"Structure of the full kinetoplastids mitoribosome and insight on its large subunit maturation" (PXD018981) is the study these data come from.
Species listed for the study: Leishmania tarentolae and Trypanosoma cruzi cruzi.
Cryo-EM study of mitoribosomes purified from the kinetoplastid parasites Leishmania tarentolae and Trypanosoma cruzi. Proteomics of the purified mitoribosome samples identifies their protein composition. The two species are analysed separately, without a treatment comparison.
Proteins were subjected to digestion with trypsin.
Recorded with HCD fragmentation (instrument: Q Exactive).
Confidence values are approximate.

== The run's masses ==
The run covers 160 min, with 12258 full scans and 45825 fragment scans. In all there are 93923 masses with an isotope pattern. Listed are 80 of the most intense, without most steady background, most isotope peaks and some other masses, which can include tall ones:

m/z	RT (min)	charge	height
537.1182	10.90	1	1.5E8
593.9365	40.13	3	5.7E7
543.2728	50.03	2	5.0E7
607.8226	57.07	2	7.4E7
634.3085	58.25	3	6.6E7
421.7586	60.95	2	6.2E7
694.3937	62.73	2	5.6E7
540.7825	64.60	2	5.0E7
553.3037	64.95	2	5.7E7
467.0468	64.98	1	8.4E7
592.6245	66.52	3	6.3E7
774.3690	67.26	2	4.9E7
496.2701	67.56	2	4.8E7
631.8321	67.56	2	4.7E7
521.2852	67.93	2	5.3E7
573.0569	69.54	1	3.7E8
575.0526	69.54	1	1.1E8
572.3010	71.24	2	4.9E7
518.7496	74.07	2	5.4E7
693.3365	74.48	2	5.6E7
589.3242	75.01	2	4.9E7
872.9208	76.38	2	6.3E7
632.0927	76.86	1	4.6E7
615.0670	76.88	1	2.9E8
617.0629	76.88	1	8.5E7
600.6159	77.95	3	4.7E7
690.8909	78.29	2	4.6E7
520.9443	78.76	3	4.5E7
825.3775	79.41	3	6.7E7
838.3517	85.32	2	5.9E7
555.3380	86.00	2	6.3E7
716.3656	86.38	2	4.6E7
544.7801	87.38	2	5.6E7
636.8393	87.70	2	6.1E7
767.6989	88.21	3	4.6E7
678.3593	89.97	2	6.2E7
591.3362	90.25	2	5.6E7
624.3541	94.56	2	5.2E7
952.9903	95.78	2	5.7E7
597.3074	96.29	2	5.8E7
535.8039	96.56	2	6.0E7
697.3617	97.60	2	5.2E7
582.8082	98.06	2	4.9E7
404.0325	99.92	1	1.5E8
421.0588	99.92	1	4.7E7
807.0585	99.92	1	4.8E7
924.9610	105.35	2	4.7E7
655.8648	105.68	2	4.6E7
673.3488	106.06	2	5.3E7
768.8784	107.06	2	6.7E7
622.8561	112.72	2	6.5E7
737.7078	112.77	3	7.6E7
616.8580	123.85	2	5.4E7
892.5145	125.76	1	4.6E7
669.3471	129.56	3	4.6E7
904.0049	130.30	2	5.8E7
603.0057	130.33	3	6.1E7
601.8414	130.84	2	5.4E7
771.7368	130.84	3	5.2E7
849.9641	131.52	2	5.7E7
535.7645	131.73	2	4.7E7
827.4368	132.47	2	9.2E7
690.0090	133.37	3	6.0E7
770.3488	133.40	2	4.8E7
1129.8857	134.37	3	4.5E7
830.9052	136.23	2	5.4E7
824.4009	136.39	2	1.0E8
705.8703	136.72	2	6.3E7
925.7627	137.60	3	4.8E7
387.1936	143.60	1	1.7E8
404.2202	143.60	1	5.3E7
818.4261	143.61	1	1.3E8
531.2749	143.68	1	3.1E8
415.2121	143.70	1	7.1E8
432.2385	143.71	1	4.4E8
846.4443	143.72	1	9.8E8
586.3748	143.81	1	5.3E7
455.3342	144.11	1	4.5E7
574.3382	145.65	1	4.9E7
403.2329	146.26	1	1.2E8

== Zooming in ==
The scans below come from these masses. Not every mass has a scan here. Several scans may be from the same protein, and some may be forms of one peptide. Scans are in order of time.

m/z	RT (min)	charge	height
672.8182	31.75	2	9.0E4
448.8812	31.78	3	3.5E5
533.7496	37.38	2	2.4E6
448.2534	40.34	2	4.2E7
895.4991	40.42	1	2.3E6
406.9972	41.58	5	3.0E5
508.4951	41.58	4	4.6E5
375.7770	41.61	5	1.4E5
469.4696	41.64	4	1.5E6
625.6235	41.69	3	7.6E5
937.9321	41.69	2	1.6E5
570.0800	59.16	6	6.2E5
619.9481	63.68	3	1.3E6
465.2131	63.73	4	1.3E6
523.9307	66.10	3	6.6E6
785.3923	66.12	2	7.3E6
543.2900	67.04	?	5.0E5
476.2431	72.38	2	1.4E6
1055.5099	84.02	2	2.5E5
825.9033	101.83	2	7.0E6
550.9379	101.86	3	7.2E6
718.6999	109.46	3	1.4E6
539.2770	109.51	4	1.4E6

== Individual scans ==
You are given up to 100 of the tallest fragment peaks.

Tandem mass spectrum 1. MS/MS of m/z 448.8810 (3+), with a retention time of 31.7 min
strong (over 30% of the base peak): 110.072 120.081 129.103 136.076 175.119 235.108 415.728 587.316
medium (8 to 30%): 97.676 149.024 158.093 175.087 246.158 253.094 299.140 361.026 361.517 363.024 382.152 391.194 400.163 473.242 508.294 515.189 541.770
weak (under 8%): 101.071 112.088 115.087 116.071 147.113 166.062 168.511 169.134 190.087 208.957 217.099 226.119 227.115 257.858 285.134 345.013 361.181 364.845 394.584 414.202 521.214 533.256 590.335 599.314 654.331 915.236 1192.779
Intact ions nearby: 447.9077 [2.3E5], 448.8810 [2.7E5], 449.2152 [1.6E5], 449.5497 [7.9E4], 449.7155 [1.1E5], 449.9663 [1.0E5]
Proposed sequence: DFHDSRPVSER [near certain, 99%]
Protein: Uncharacterized protein (LtaPh_1504100, A0A640KC04)
Ions assigned: 110.072 [imm(H)], 112.088 [imm(R-NH3)], 120.081 [imm(F)], 158.093 [y1-NH3], 175.119 [y1], 235.108 [a2], 253.094 [int(HD)], 285.134 [int(FH)], 361.517 [y9^3], 382.152 [b3-H2O], 391.194 [y3], 400.163 [b3], 415.728 [y7^2], 473.242 [y8^2], 515.189 [b4], 533.256 [y9-NH3^2], 541.770 [y9^2], 587.316 [y5]

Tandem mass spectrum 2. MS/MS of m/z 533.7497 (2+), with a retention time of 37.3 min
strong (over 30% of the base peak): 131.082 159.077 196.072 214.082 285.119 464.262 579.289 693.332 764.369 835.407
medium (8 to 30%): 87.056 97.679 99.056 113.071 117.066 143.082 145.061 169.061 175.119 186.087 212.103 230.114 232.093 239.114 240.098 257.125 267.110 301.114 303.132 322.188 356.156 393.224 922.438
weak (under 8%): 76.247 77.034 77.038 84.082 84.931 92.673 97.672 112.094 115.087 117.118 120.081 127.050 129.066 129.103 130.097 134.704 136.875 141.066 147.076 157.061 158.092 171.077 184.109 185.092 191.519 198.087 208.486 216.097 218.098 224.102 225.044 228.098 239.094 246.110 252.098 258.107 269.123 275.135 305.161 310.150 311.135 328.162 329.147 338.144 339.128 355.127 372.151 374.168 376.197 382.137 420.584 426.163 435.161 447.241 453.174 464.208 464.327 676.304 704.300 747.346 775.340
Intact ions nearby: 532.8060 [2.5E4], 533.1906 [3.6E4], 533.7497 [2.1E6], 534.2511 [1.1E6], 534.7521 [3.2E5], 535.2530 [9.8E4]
Proposed sequence: GSSAANDAAFR [near certain, 99%]
Protein: Uncharacterized protein (LtaPh_1504100, A0A640KC04)
Ions assigned: 87.056 [imm(N)], 115.087 [int(AA-CO)], 117.066 [a2], 120.081 [imm(F)], 127.050 [b2-H2O], 131.082 [int(SA-CO)], 141.066 [int(SA-H2O)], 143.082 [int(AA)], 145.061 [b2], 158.092 [y1-NH3], 159.077 [int(SA)], 175.119 [y1], 186.087 [int(AN)], 212.103 [int(SAA-H2O)], 214.082 [b3-H2O], 228.098 [int(SSA-H2O)], 230.114 [int(SAA)], 232.093 [b3], 246.110 [int(SSA)], 257.125 [int(AAN)], 258.107 [int(DAA)], 275.135 [a4], 285.119 [b4-H2O], 301.114 [int(AND)], 303.132 [b4], 305.161 [y2-NH3], 322.188 [y2], 356.156 [b5-H2O], 372.151 [int(AAND)], 374.168 [b5], 376.197 [y3-NH3], 393.224 [y3], 464.262 [y4], 579.289 [y5], 676.304 [y6-NH3], 693.332 [y6], 747.346 [y7-NH3], 764.369 [y7], 835.407 [y8], 922.438 [y9]

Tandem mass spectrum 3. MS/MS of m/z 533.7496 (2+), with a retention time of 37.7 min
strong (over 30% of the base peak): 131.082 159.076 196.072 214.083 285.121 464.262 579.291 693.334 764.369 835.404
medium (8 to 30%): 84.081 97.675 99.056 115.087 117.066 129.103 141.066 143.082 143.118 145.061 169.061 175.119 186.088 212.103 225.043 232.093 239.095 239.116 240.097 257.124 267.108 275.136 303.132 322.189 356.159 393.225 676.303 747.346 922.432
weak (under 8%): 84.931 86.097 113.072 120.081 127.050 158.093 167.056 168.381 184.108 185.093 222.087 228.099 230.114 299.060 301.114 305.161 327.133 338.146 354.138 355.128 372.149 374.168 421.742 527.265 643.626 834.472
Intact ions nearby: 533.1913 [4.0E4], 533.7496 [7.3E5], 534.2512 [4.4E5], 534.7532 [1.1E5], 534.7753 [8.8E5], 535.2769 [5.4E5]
The same precursor as scan 2 and at about the same time. Shared peaks include scan 2's y2, y3, y4, y5, y6, y7, y8 and y9.
Proposed sequence: GSSAANDAAFR [near certain, 99%]
Protein: Uncharacterized protein (LtaPh_1504100, A0A640KC04)
Ions assigned: 115.087 [int(AA-CO)], 117.066 [a2], 120.081 [imm(F)], 127.050 [b2-H2O], 131.082 [int(SA-CO)], 141.066 [int(SA-H2O)], 143.082 [int(AA)], 145.061 [b2], 158.093 [y1-NH3], 159.076 [int(SA)], 175.119 [y1], 186.088 [int(AN)], 212.103 [int(SAA-H2O)], 214.083 [b3-H2O], 230.114 [int(SAA)], 232.093 [b3], 257.124 [int(AAN)], 275.136 [a4], 285.121 [b4-H2O], 301.114 [int(AND)], 303.132 [b4], 305.161 [y2-NH3], 322.189 [y2], 356.159 [b5-H2O], 372.149 [int(AAND)], 374.168 [b5], 393.225 [y3], 464.262 [y4], 579.291 [y5], 676.303 [y6-NH3], 693.334 [y6], 747.346 [y7-NH3], 764.369 [y7], 835.404 [y8], 922.432 [y9]

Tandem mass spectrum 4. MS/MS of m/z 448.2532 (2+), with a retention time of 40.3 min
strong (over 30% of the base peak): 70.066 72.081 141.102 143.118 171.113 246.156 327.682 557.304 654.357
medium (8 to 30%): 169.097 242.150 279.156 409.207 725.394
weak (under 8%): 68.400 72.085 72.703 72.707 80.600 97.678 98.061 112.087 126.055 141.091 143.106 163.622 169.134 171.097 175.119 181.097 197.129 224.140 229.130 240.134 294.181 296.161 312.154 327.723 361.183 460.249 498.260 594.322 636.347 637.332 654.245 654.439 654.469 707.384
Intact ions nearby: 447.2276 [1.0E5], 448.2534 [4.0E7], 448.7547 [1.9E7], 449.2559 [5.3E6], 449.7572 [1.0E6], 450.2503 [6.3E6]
Proposed sequence: AVAPPVDAR [near certain, 99%]
Protein: Uncharacterized protein (LtaPh_1504100, A0A640KC04)
Ions assigned: 70.066 [imm(P)], 72.081 [imm(V)], 112.087 [imm(R-NH3)], 141.102 [int(AP-CO)], 143.118 [a2], 169.097 [int(AP)], 169.134 [int(PV-CO)], 171.113 [b2], 175.119 [y1], 197.129 [int(PV)], 224.140 [b3-H2O], 229.130 [y2-NH3], 242.150 [b3], 246.156 [y2], 279.156 [y5^2], 294.181 [int(PPV)], 312.154 [int(PVD)], 327.682 [y6^2], 361.183 [y3], 409.207 [int(PPVD)], 460.249 [y4], 557.304 [y5], 636.347 [y6-H2O], 637.332 [y6-NH3], 654.357 [y6], 707.384 [y7-H2O], 725.394 [y7]

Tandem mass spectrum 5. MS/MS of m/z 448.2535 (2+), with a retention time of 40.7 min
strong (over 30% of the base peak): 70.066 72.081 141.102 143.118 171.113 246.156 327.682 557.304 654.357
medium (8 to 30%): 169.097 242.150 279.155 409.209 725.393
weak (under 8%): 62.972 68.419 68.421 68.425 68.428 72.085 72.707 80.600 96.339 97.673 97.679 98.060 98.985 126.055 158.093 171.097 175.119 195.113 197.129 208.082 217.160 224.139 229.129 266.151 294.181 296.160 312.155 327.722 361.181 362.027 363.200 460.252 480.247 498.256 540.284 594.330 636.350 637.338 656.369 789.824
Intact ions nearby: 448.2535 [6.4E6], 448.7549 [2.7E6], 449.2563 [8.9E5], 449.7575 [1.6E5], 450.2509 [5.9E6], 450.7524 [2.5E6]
Same precursor as scan 4 and at about the same time. Shared peaks include scan 4's y2, y3, y4, y5, y5^2, y6, y6^2 and y7.
Proposed sequence: AVAPPVDAR [near certain, 99%]
Protein: Uncharacterized protein (LtaPh_1504100, A0A640KC04)
Ions assigned: 70.066 [imm(P)], 72.081 [imm(V)], 141.102 [int(AP-CO)], 143.118 [a2], 158.093 [y1-NH3], 169.097 [int(AP)], 171.113 [b2], 175.119 [y1], 195.113 [int(PP)], 197.129 [int(PV)], 224.139 [b3-H2O], 229.129 [y2-NH3], 242.150 [b3], 246.156 [y2], 266.151 [int(APP)], 279.155 [y5^2], 294.181 [int(PPV)], 312.155 [int(PVD)], 327.682 [y6^2], 361.181 [y3], 363.200 [y7^2], 409.209 [int(PPVD)], 460.252 [y4], 480.247 [int(PPVDA)], 557.304 [y5], 636.350 [y6-H2O], 654.357 [y6], 725.393 [y7]

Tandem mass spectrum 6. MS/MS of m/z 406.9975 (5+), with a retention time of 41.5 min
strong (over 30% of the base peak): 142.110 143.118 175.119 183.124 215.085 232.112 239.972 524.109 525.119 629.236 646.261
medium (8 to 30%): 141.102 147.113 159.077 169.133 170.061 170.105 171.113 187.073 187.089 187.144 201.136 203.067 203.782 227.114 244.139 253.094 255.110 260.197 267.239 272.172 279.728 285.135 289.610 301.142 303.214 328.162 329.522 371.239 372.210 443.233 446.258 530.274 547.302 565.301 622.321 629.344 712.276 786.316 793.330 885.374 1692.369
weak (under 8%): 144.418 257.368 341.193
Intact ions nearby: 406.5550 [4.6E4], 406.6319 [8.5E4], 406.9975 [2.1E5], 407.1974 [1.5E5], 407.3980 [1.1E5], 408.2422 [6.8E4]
Proposed sequence: C(+57.02)VDRDFHDSRPVSERR [very likely, 90%]
Protein: Uncharacterized protein (LtaPh_1504100, A0A640KC04)
Ions assigned: 175.119 [y1], 232.112 [a2], 329.522 [y8^3], 341.193 [int(SRP)], 372.210 [y6^2], 443.233 [y3-NH3], 530.274 [y4-NH3], 629.236 [b5-NH3], 646.261 [b5], 793.330 [b6]

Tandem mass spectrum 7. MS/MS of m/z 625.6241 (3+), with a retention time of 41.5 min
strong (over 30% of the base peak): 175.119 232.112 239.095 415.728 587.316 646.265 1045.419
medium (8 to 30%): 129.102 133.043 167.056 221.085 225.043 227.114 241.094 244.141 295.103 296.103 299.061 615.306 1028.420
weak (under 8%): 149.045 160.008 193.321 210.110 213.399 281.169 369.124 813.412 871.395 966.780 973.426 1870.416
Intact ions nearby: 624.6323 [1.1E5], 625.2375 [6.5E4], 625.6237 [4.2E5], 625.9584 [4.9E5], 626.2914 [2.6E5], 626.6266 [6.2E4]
Compared with scan 1, the neutral mass is about 530.23 Da heavier. The peaks in common include that scan's y1, y5 and y7^2. Moved by the same mass: that scan's b4 to 1045.419 (b8 here).
Proposed sequence: C(+57.02)VDRDFHDSRPVSER [very likely, 90%]
Protein: Uncharacterized protein (LtaPh_1504100, A0A640KC04)
Ions assigned: 133.043 [a1], 175.119 [y1], 232.112 [a2], 244.141 [int(SR)], 415.728 [y7^2], 587.316 [y5], 615.306 [y10^2], 646.265 [b5], 1045.419 [b8]

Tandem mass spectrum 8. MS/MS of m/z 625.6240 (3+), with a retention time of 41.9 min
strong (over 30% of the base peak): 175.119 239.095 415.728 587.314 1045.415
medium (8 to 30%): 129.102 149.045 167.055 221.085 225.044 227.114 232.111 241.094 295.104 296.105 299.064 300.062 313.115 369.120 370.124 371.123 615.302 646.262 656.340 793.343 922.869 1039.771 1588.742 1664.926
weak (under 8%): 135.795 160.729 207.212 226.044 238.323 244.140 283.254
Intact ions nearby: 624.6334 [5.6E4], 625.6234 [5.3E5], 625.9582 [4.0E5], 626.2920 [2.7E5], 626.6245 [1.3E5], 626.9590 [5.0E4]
Same precursor as scan 7 and at about the same time. Shared peaks include scan 7's b5, b8, y1, y5, y7^2 and y10^2.
Proposed sequence: C(+57.02)VDRDFHDSRPVSER [very likely, 90%]
Protein: Uncharacterized protein (LtaPh_1504100, A0A640KC04)
Ions assigned: 175.119 [y1], 232.111 [a2], 244.140 [int(SR)], 415.728 [y7^2], 587.314 [y5], 615.302 [y10^2], 646.262 [b5], 1045.415 [b8]

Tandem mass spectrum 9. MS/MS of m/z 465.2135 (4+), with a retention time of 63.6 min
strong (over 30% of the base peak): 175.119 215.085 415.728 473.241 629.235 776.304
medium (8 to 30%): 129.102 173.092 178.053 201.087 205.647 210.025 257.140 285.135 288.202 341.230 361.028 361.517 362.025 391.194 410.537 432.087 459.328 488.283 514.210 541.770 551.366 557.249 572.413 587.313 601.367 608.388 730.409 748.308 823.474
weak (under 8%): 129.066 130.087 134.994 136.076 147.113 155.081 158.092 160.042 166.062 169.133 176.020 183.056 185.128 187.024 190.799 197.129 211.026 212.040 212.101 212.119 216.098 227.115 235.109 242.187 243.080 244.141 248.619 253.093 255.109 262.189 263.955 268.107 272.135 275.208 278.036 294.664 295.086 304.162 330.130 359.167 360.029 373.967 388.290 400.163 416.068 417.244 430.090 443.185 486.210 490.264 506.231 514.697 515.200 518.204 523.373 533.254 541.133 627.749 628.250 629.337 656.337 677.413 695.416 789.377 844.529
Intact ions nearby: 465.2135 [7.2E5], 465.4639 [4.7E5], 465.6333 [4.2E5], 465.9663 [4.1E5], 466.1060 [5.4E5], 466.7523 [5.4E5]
Compared with scan 8, this peptide measures about 17.03 Da lighter. The peaks in common include scan 8's y1, y5 and y7^2. Moved by the same mass: that scan's b5 to 629.235.
Proposed sequence: C(+39.99)VDRDFHDSRPVSER [likely, 70%]
Protein: Uncharacterized protein (LtaPh_1504100, A0A640KC04), if the peptide is right
Ions assigned: 158.092 [y1-NH3], 169.133 [int(PV-CO)], 175.119 [y1], 197.129 [int(PV)], 215.085 [a2], 243.080 [b2], 244.141 [int(SR)], 253.093 [int(HD)], 257.140 [int(FH-CO)], 272.135 [int(DR)], 285.135 [int(FH)], 304.162 [y2], 359.167 [int(DSR)], 361.517 [y9^3], 391.194 [y3], 400.163 [int(DFH)], 410.537 [y10^3], 415.728 [y7^2], 473.241 [y8^2], 486.210 [a4], 490.264 [y4], 514.210 [b4], 514.697 [b8^2], 515.200 [b8^2+i], 533.254 [y9-NH3^2], 541.770 [y9^2], 587.313 [y5], 627.749 [b10-NH3^2], 629.235 [b5], 748.308 [a6], 776.304 [b6]

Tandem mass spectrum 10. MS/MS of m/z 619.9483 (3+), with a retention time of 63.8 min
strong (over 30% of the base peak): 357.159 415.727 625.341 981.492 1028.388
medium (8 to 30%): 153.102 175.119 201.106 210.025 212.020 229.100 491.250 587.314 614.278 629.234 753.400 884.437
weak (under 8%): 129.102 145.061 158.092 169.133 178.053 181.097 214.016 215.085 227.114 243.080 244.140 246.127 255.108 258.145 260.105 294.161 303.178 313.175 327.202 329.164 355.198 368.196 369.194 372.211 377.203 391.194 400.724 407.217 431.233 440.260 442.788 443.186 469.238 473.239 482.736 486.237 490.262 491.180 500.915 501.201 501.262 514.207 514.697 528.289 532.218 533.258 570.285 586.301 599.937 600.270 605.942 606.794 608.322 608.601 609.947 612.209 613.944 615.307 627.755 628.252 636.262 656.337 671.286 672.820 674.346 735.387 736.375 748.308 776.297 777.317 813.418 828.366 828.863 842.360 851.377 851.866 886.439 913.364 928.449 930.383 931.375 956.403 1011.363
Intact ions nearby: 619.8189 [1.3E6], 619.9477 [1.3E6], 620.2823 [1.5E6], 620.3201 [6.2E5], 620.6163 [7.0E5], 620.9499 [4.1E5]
Compared with scan 8, the neutral mass is about 17.03 Da lighter. The peaks in common include that scan's y1, y5, y7^2 and y10^2. Shifted by that mass: scan 8's b5 to 629.234, b8 to 1028.388.
Proposed sequence: C(+39.99)VDRDFHDSRPVSER [likely, 70%]
Protein: Uncharacterized protein (LtaPh_1504100, A0A640KC04), if the peptide is right
Ions assigned: 158.092 [y1-NH3], 175.119 [y1], 215.085 [a2], 243.080 [b2], 244.140 [int(SR)], 294.161 [y5^2], 372.211 [y6^2], 391.194 [y3], 407.217 [y7-NH3^2], 415.727 [y7^2], 440.260 [int(SRPV)], 473.239 [y8^2], 490.262 [y4], 500.915 [y12^3], 514.207 [b4], 514.697 [b8^2], 533.258 [y9-NH3^2], 570.285 [y5-NH3], 587.314 [y5], 606.794 [y10-NH3^2], 612.209 [b5-NH3], 613.944 [precursor-H2O^3], 614.278 [precursor-NH3^3], 615.307 [y10^2], 627.755 [b10-NH3^2], 628.252 [b10-NH3^2+i], 629.234 [b5], 636.262 [b10^2], 672.820 [y11^2], 748.308 [a6], 776.297 [b6], 813.418 [y7-NH3], 842.360 [b14^2], 913.364 [b7], 928.449 [y8-NH3], 1011.363 [b8-NH3], 1028.388 [b8]

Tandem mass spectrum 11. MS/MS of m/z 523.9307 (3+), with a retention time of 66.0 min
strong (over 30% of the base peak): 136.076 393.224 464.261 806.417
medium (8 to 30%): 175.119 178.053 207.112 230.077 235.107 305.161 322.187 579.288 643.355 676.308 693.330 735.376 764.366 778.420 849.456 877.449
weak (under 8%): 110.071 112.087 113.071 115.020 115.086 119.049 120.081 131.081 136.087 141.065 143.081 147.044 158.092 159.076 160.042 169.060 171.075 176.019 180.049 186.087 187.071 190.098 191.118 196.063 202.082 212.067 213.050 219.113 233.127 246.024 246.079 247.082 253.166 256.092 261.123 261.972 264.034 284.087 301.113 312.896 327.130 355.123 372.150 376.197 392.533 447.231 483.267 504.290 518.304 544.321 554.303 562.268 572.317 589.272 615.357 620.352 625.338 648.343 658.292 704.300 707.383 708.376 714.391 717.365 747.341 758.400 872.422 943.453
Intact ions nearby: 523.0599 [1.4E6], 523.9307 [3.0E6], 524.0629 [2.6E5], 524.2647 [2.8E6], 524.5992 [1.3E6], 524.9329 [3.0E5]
Against scan 2, this peptide measures about 503.29 Da heavier. Recurring here: scan 2's y1, y2, y3, y4, y5, y6 and y7. Shifted by that mass: scan 2's b2 to 648.343 (b6 here), b3 to 735.376 (b7 here), b4 to 806.417 (b8 here), b5 to 877.449 (b9 here).
Proposed sequence: YALRGSSAANDAAFR [near certain, 99%]
Protein: Uncharacterized protein (LtaPh_1504100, A0A640KC04)
Ions assigned: 112.087 [imm(R-NH3)], 115.086 [int(AA-CO)], 120.081 [imm(F)], 131.081 [int(SA-CO)], 136.076 [imm(Y)], 141.065 [int(SA-H2O)], 143.081 [int(AA)], 158.092 [y1-NH3], 159.076 [int(SA)], 175.119 [y1], 186.087 [int(AN)], 187.071 [int(DA)], 191.118 [int(AF-CO)], 202.082 [int(ND-CO)], 207.112 [a2], 219.113 [int(AF)], 230.077 [int(ND)], 235.107 [b2], 301.113 [int(AND)], 305.161 [y2-NH3], 322.187 [y2], 372.150 [int(AAND)], 376.197 [y3-NH3], 393.224 [y3], 447.231 [y4-NH3], 464.261 [y4], 504.290 [b4], 579.288 [y5], 620.352 [a6], 648.343 [b6], 676.308 [y6-NH3], 693.330 [y6], 707.383 [a7], 717.365 [b7-H2O], 735.376 [b7], 747.341 [y7-NH3], 764.366 [y7], 778.420 [a8], 806.417 [b8], 849.456 [a9], 877.449 [b9]

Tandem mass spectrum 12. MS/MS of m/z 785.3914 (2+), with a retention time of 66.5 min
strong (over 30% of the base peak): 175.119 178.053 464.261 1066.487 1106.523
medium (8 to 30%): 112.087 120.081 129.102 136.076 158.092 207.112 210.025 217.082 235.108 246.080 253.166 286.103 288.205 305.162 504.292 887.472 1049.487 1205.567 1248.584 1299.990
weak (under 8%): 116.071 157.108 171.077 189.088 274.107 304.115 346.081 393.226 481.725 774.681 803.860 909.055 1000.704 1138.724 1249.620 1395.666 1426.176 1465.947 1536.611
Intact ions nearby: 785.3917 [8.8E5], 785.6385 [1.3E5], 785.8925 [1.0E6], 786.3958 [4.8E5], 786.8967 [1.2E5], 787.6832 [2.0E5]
Same neutral mass as scan 11, in a different charge state and at about the same time. Recurring here: scan 11's b2, b4, y1, y3 and y4.
Proposed sequence: YALRGSSAANDAAFR [very likely, 90%]
Protein: Uncharacterized protein (LtaPh_1504100, A0A640KC04)
Ions assigned: 112.087 [imm(R-NH3)], 120.081 [imm(F)], 136.076 [imm(Y)], 157.108 [y1-H2O], 158.092 [y1-NH3], 175.119 [y1], 207.112 [a2], 235.108 [b2], 305.162 [y2-NH3], 393.226 [y3], 464.261 [y4], 504.292 [b4], 1066.487 [y11], 1106.523 [b11], 1205.567 [y12-NH3], 1395.666 [b14]

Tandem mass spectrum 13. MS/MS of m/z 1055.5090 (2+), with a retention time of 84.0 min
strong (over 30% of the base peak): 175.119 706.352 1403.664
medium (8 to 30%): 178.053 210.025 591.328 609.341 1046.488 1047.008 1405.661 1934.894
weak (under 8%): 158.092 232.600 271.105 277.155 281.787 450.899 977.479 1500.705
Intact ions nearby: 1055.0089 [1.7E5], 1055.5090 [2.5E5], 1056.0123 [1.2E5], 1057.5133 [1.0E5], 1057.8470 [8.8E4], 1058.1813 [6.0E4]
Proposed sequence: YLASRDPWSPVHIC(+57.02)HDR with an M+1 precursor [very likely, 90%]
Protein: Uncharacterized protein (LtaPh_1504100, A0A640KC04)
Ions assigned: 158.092 [y1-NH3], 175.119 [y1], 277.155 [b2], 591.328 [b5], 706.352 [b6], 1046.488 [precursor-NH3^2], 1403.664 [y11], 1934.894 [b16]

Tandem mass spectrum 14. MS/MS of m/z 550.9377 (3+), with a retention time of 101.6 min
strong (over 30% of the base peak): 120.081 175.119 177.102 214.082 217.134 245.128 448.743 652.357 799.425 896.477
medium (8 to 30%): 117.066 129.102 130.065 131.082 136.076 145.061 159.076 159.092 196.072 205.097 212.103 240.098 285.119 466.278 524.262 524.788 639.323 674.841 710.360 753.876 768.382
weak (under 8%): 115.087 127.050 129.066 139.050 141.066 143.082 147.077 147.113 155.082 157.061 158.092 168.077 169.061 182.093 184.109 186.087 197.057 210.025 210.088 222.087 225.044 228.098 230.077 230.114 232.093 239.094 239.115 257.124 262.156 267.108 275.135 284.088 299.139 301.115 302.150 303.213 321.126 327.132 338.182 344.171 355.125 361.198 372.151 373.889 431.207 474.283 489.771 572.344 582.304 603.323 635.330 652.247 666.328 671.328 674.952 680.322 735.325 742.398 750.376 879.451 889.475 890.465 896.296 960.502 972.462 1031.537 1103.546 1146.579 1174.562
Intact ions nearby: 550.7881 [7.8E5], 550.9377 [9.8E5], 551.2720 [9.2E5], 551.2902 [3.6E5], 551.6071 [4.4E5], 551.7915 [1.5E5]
Relative to scan 2, this peptide measures about 584.31 Da heavier. The peaks in common include scan 2's b2, b3 and y1.
Proposed sequence: GSSAANDAAFRELWR [near certain, 99%]
Protein: Uncharacterized protein (LtaPh_1504100, A0A640KC04)
Ions assigned: 117.066 [a2], 120.081 [imm(F)], 127.050 [b2-H2O], 145.061 [b2], 158.092 [y1-NH3], 159.092 [imm(W)], 175.119 [y1], 212.103 [int(SAA-H2O)], 214.082 [b3-H2O], 230.114 [int(SAA)], 232.093 [b3], 257.124 [int(AAN)], 285.119 [b4-H2O], 301.115 [int(AND)], 344.171 [y2-NH3], 361.198 [y2], 372.151 [int(AAND)], 474.283 [y3], 524.788 [y8^2], 582.304 [y9^2], 603.323 [y4], 639.323 [y10^2], 666.328 [y11-NH3^2], 674.841 [y11^2], 710.360 [y12^2], 742.398 [y5-NH3], 753.876 [y13^2], 889.475 [y6-NH3], 960.502 [y7-NH3], 1031.537 [y8-NH3], 1146.579 [y9-NH3]
Probably mixed in: GFPFWYRK (2+, m/z 550.79): 147.113 [y1], 205.097 [b2], 302.150 [b3], 303.213 [y2], 466.278 [y3], 652.357 [y4], 799.425 [y5], 896.477 [y6]

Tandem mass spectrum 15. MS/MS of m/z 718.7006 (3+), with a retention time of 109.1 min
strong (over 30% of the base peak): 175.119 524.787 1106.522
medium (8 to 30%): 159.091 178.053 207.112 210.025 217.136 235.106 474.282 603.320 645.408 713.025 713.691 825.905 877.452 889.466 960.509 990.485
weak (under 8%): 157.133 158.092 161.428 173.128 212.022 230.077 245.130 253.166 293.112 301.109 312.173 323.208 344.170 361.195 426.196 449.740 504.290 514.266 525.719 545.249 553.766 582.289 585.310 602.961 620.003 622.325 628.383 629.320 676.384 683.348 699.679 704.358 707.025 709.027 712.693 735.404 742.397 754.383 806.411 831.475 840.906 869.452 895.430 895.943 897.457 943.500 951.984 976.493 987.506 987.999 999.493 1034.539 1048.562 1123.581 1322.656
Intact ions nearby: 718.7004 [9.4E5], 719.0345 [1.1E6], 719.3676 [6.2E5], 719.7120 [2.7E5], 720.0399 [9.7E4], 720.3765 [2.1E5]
Compared with scan 14, the neutral mass is about 503.29 Da heavier. The peaks in common include that scan's y1, y2, y3, y4 and y8^2.
Proposed sequence: YALRGSSAANDAAFRELWR [near certain, 99%]
Protein: Uncharacterized protein (LtaPh_1504100, A0A640KC04)
Ions assigned: 158.092 [y1-NH3], 159.091 [imm(W)], 175.119 [y1], 207.112 [a2], 230.077 [int(ND)], 235.106 [b2], 344.170 [y2-NH3], 361.195 [y2], 474.282 [y3], 504.290 [b4], 524.787 [y8^2], 545.249 [b11-NH3^2], 553.766 [b11^2], 585.310 [y4-H2O], 603.320 [y4], 712.693 [precursor-H2O^3], 713.025 [precursor-NH3^3], 742.397 [y5-NH3], 806.411 [b8], 825.905 [y15^2], 840.906 [b16^2], 877.452 [b9], 889.466 [y6-NH3], 895.430 [y16-NH3^2], 897.457 [b17^2], 951.984 [y17-NH3^2], 960.509 [y17^2], 987.506 [y18-NH3^2], 987.999 [y18-NH3^2+i], 990.485 [b18^2], 1048.562 [y8], 1106.522 [b11]

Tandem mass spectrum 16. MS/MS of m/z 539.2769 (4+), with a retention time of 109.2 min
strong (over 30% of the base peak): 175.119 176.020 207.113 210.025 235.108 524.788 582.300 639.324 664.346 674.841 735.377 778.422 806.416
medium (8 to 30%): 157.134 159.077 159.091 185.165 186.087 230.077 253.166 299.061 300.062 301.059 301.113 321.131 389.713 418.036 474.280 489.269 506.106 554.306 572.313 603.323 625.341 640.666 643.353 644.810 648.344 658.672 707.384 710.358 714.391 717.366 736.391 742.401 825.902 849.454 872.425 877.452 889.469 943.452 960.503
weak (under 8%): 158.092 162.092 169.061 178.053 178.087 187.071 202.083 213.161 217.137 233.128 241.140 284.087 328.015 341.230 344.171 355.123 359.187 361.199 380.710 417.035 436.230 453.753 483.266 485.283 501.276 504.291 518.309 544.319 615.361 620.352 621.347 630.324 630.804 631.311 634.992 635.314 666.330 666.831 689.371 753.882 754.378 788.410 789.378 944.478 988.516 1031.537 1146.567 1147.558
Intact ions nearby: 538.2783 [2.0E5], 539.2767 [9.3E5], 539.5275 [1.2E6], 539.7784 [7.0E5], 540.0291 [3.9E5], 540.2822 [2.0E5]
Same neutral mass as scan 15, at another charge and at about the same time. Shared peaks include that scan's b9, y1, y2, y3, y4, y8^2, y15^2 and y17^2.
Proposed sequence: YALRGSSAANDAAFRELWR [near certain, 99%]
Protein: Uncharacterized protein (LtaPh_1504100, A0A640KC04)
Ions assigned: 158.092 [y1-NH3], 159.077 [int(SA)], 159.091 [imm(W)], 175.119 [y1], 186.087 [int(AN)], 187.071 [int(DA)], 202.083 [int(ND-CO)], 207.113 [a2], 230.077 [int(ND)], 235.108 [b2], 301.113 [int(AND)], 341.230 [int(ALR)], 344.171 [y2-NH3], 359.187 [b7-H2O^2], 361.199 [y2], 453.753 [y6^2], 474.280 [y3], 489.269 [y7^2], 504.291 [b4], 524.788 [y8^2], 582.300 [y9^2], 603.323 [y4], 620.352 [a6], 630.804 [y10-NH3^2], 631.311 [y10-NH3^2+i], 639.324 [y10^2], 640.666 [y17^3], 648.344 [b6], 664.346 [y18^3], 666.330 [y11-NH3^2], 666.831 [y11-NH3^2+i], 674.841 [y11^2], 707.384 [a7], 710.358 [y12^2], 717.366 [b7-H2O], 735.377 [b7], 742.401 [y5-NH3], 753.882 [y13^2], 754.378 [y13^2+i], 778.422 [a8], 788.410 [b8-H2O], 806.416 [b8], 825.902 [y15^2], 849.454 [a9], 877.452 [b9], 889.469 [y6-NH3], 960.503 [y17^2], 1031.537 [y8-NH3], 1146.567 [y9-NH3]

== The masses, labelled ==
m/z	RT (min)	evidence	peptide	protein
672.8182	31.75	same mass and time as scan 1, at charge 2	DFHDSRPVSER	Uncharacterized protein (A0A640KC04)
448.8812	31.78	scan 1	DFHDSRPVSER	Uncharacterized protein (A0A640KC04)
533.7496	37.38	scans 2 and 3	GSSAANDAAFR	Uncharacterized protein (A0A640KC04)
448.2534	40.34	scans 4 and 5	AVAPPVDAR	Uncharacterized protein (A0A640KC04)
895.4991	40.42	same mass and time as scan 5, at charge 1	AVAPPVDAR	Uncharacterized protein (A0A640KC04)
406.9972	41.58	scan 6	C(+57.02)VDRDFHDSRPVSERR	Uncharacterized protein (A0A640KC04)
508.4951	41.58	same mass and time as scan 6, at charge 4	C(+57.02)VDRDFHDSRPVSERR	Uncharacterized protein (A0A640KC04)
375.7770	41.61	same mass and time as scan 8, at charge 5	C(+57.02)VDRDFHDSRPVSER	Uncharacterized protein (A0A640KC04)
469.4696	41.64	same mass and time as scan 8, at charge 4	C(+57.02)VDRDFHDSRPVSER	Uncharacterized protein (A0A640KC04)
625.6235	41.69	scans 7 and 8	C(+57.02)VDRDFHDSRPVSER	Uncharacterized protein (A0A640KC04)
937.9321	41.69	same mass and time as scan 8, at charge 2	C(+57.02)VDRDFHDSRPVSER	Uncharacterized protein (A0A640KC04)
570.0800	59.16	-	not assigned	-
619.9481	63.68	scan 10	C(+39.99)VDRDFHDSRPVSER (uncertain)	Uncharacterized protein (A0A640KC04), if the peptide is right
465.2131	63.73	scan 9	C(+39.99)VDRDFHDSRPVSER (uncertain)	Uncharacterized protein (A0A640KC04), if the peptide is right
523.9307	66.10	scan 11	YALRGSSAANDAAFR	Uncharacterized protein (A0A640KC04)
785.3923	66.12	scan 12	YALRGSSAANDAAFR	Uncharacterized protein (A0A640KC04)
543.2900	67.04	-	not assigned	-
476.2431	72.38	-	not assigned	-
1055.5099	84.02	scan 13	YLASRDPWSPVHIC(+57.02)HDR with an M+1 precursor	Uncharacterized protein (A0A640KC04)
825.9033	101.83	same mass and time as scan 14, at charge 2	GSSAANDAAFRELWR	Uncharacterized protein (A0A640KC04)
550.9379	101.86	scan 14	GSSAANDAAFRELWR	Uncharacterized protein (A0A640KC04)
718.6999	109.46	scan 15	YALRGSSAANDAAFRELWR	Uncharacterized protein (A0A640KC04)
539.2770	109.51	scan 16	YALRGSSAANDAAFRELWR	Uncharacterized protein (A0A640KC04)

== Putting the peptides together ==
- Scans 1, 2, 3, 4, 5, 6, 7, 8, 11, 12, 13, 14, 15 and 16: 9 peptides of Uncharacterized protein (LtaPh_1504100, A0A640KC04). These scans cover residues 292-307, 354-381 and 386-402 of its 686 residues. Scans 9 and 10 may belong here too.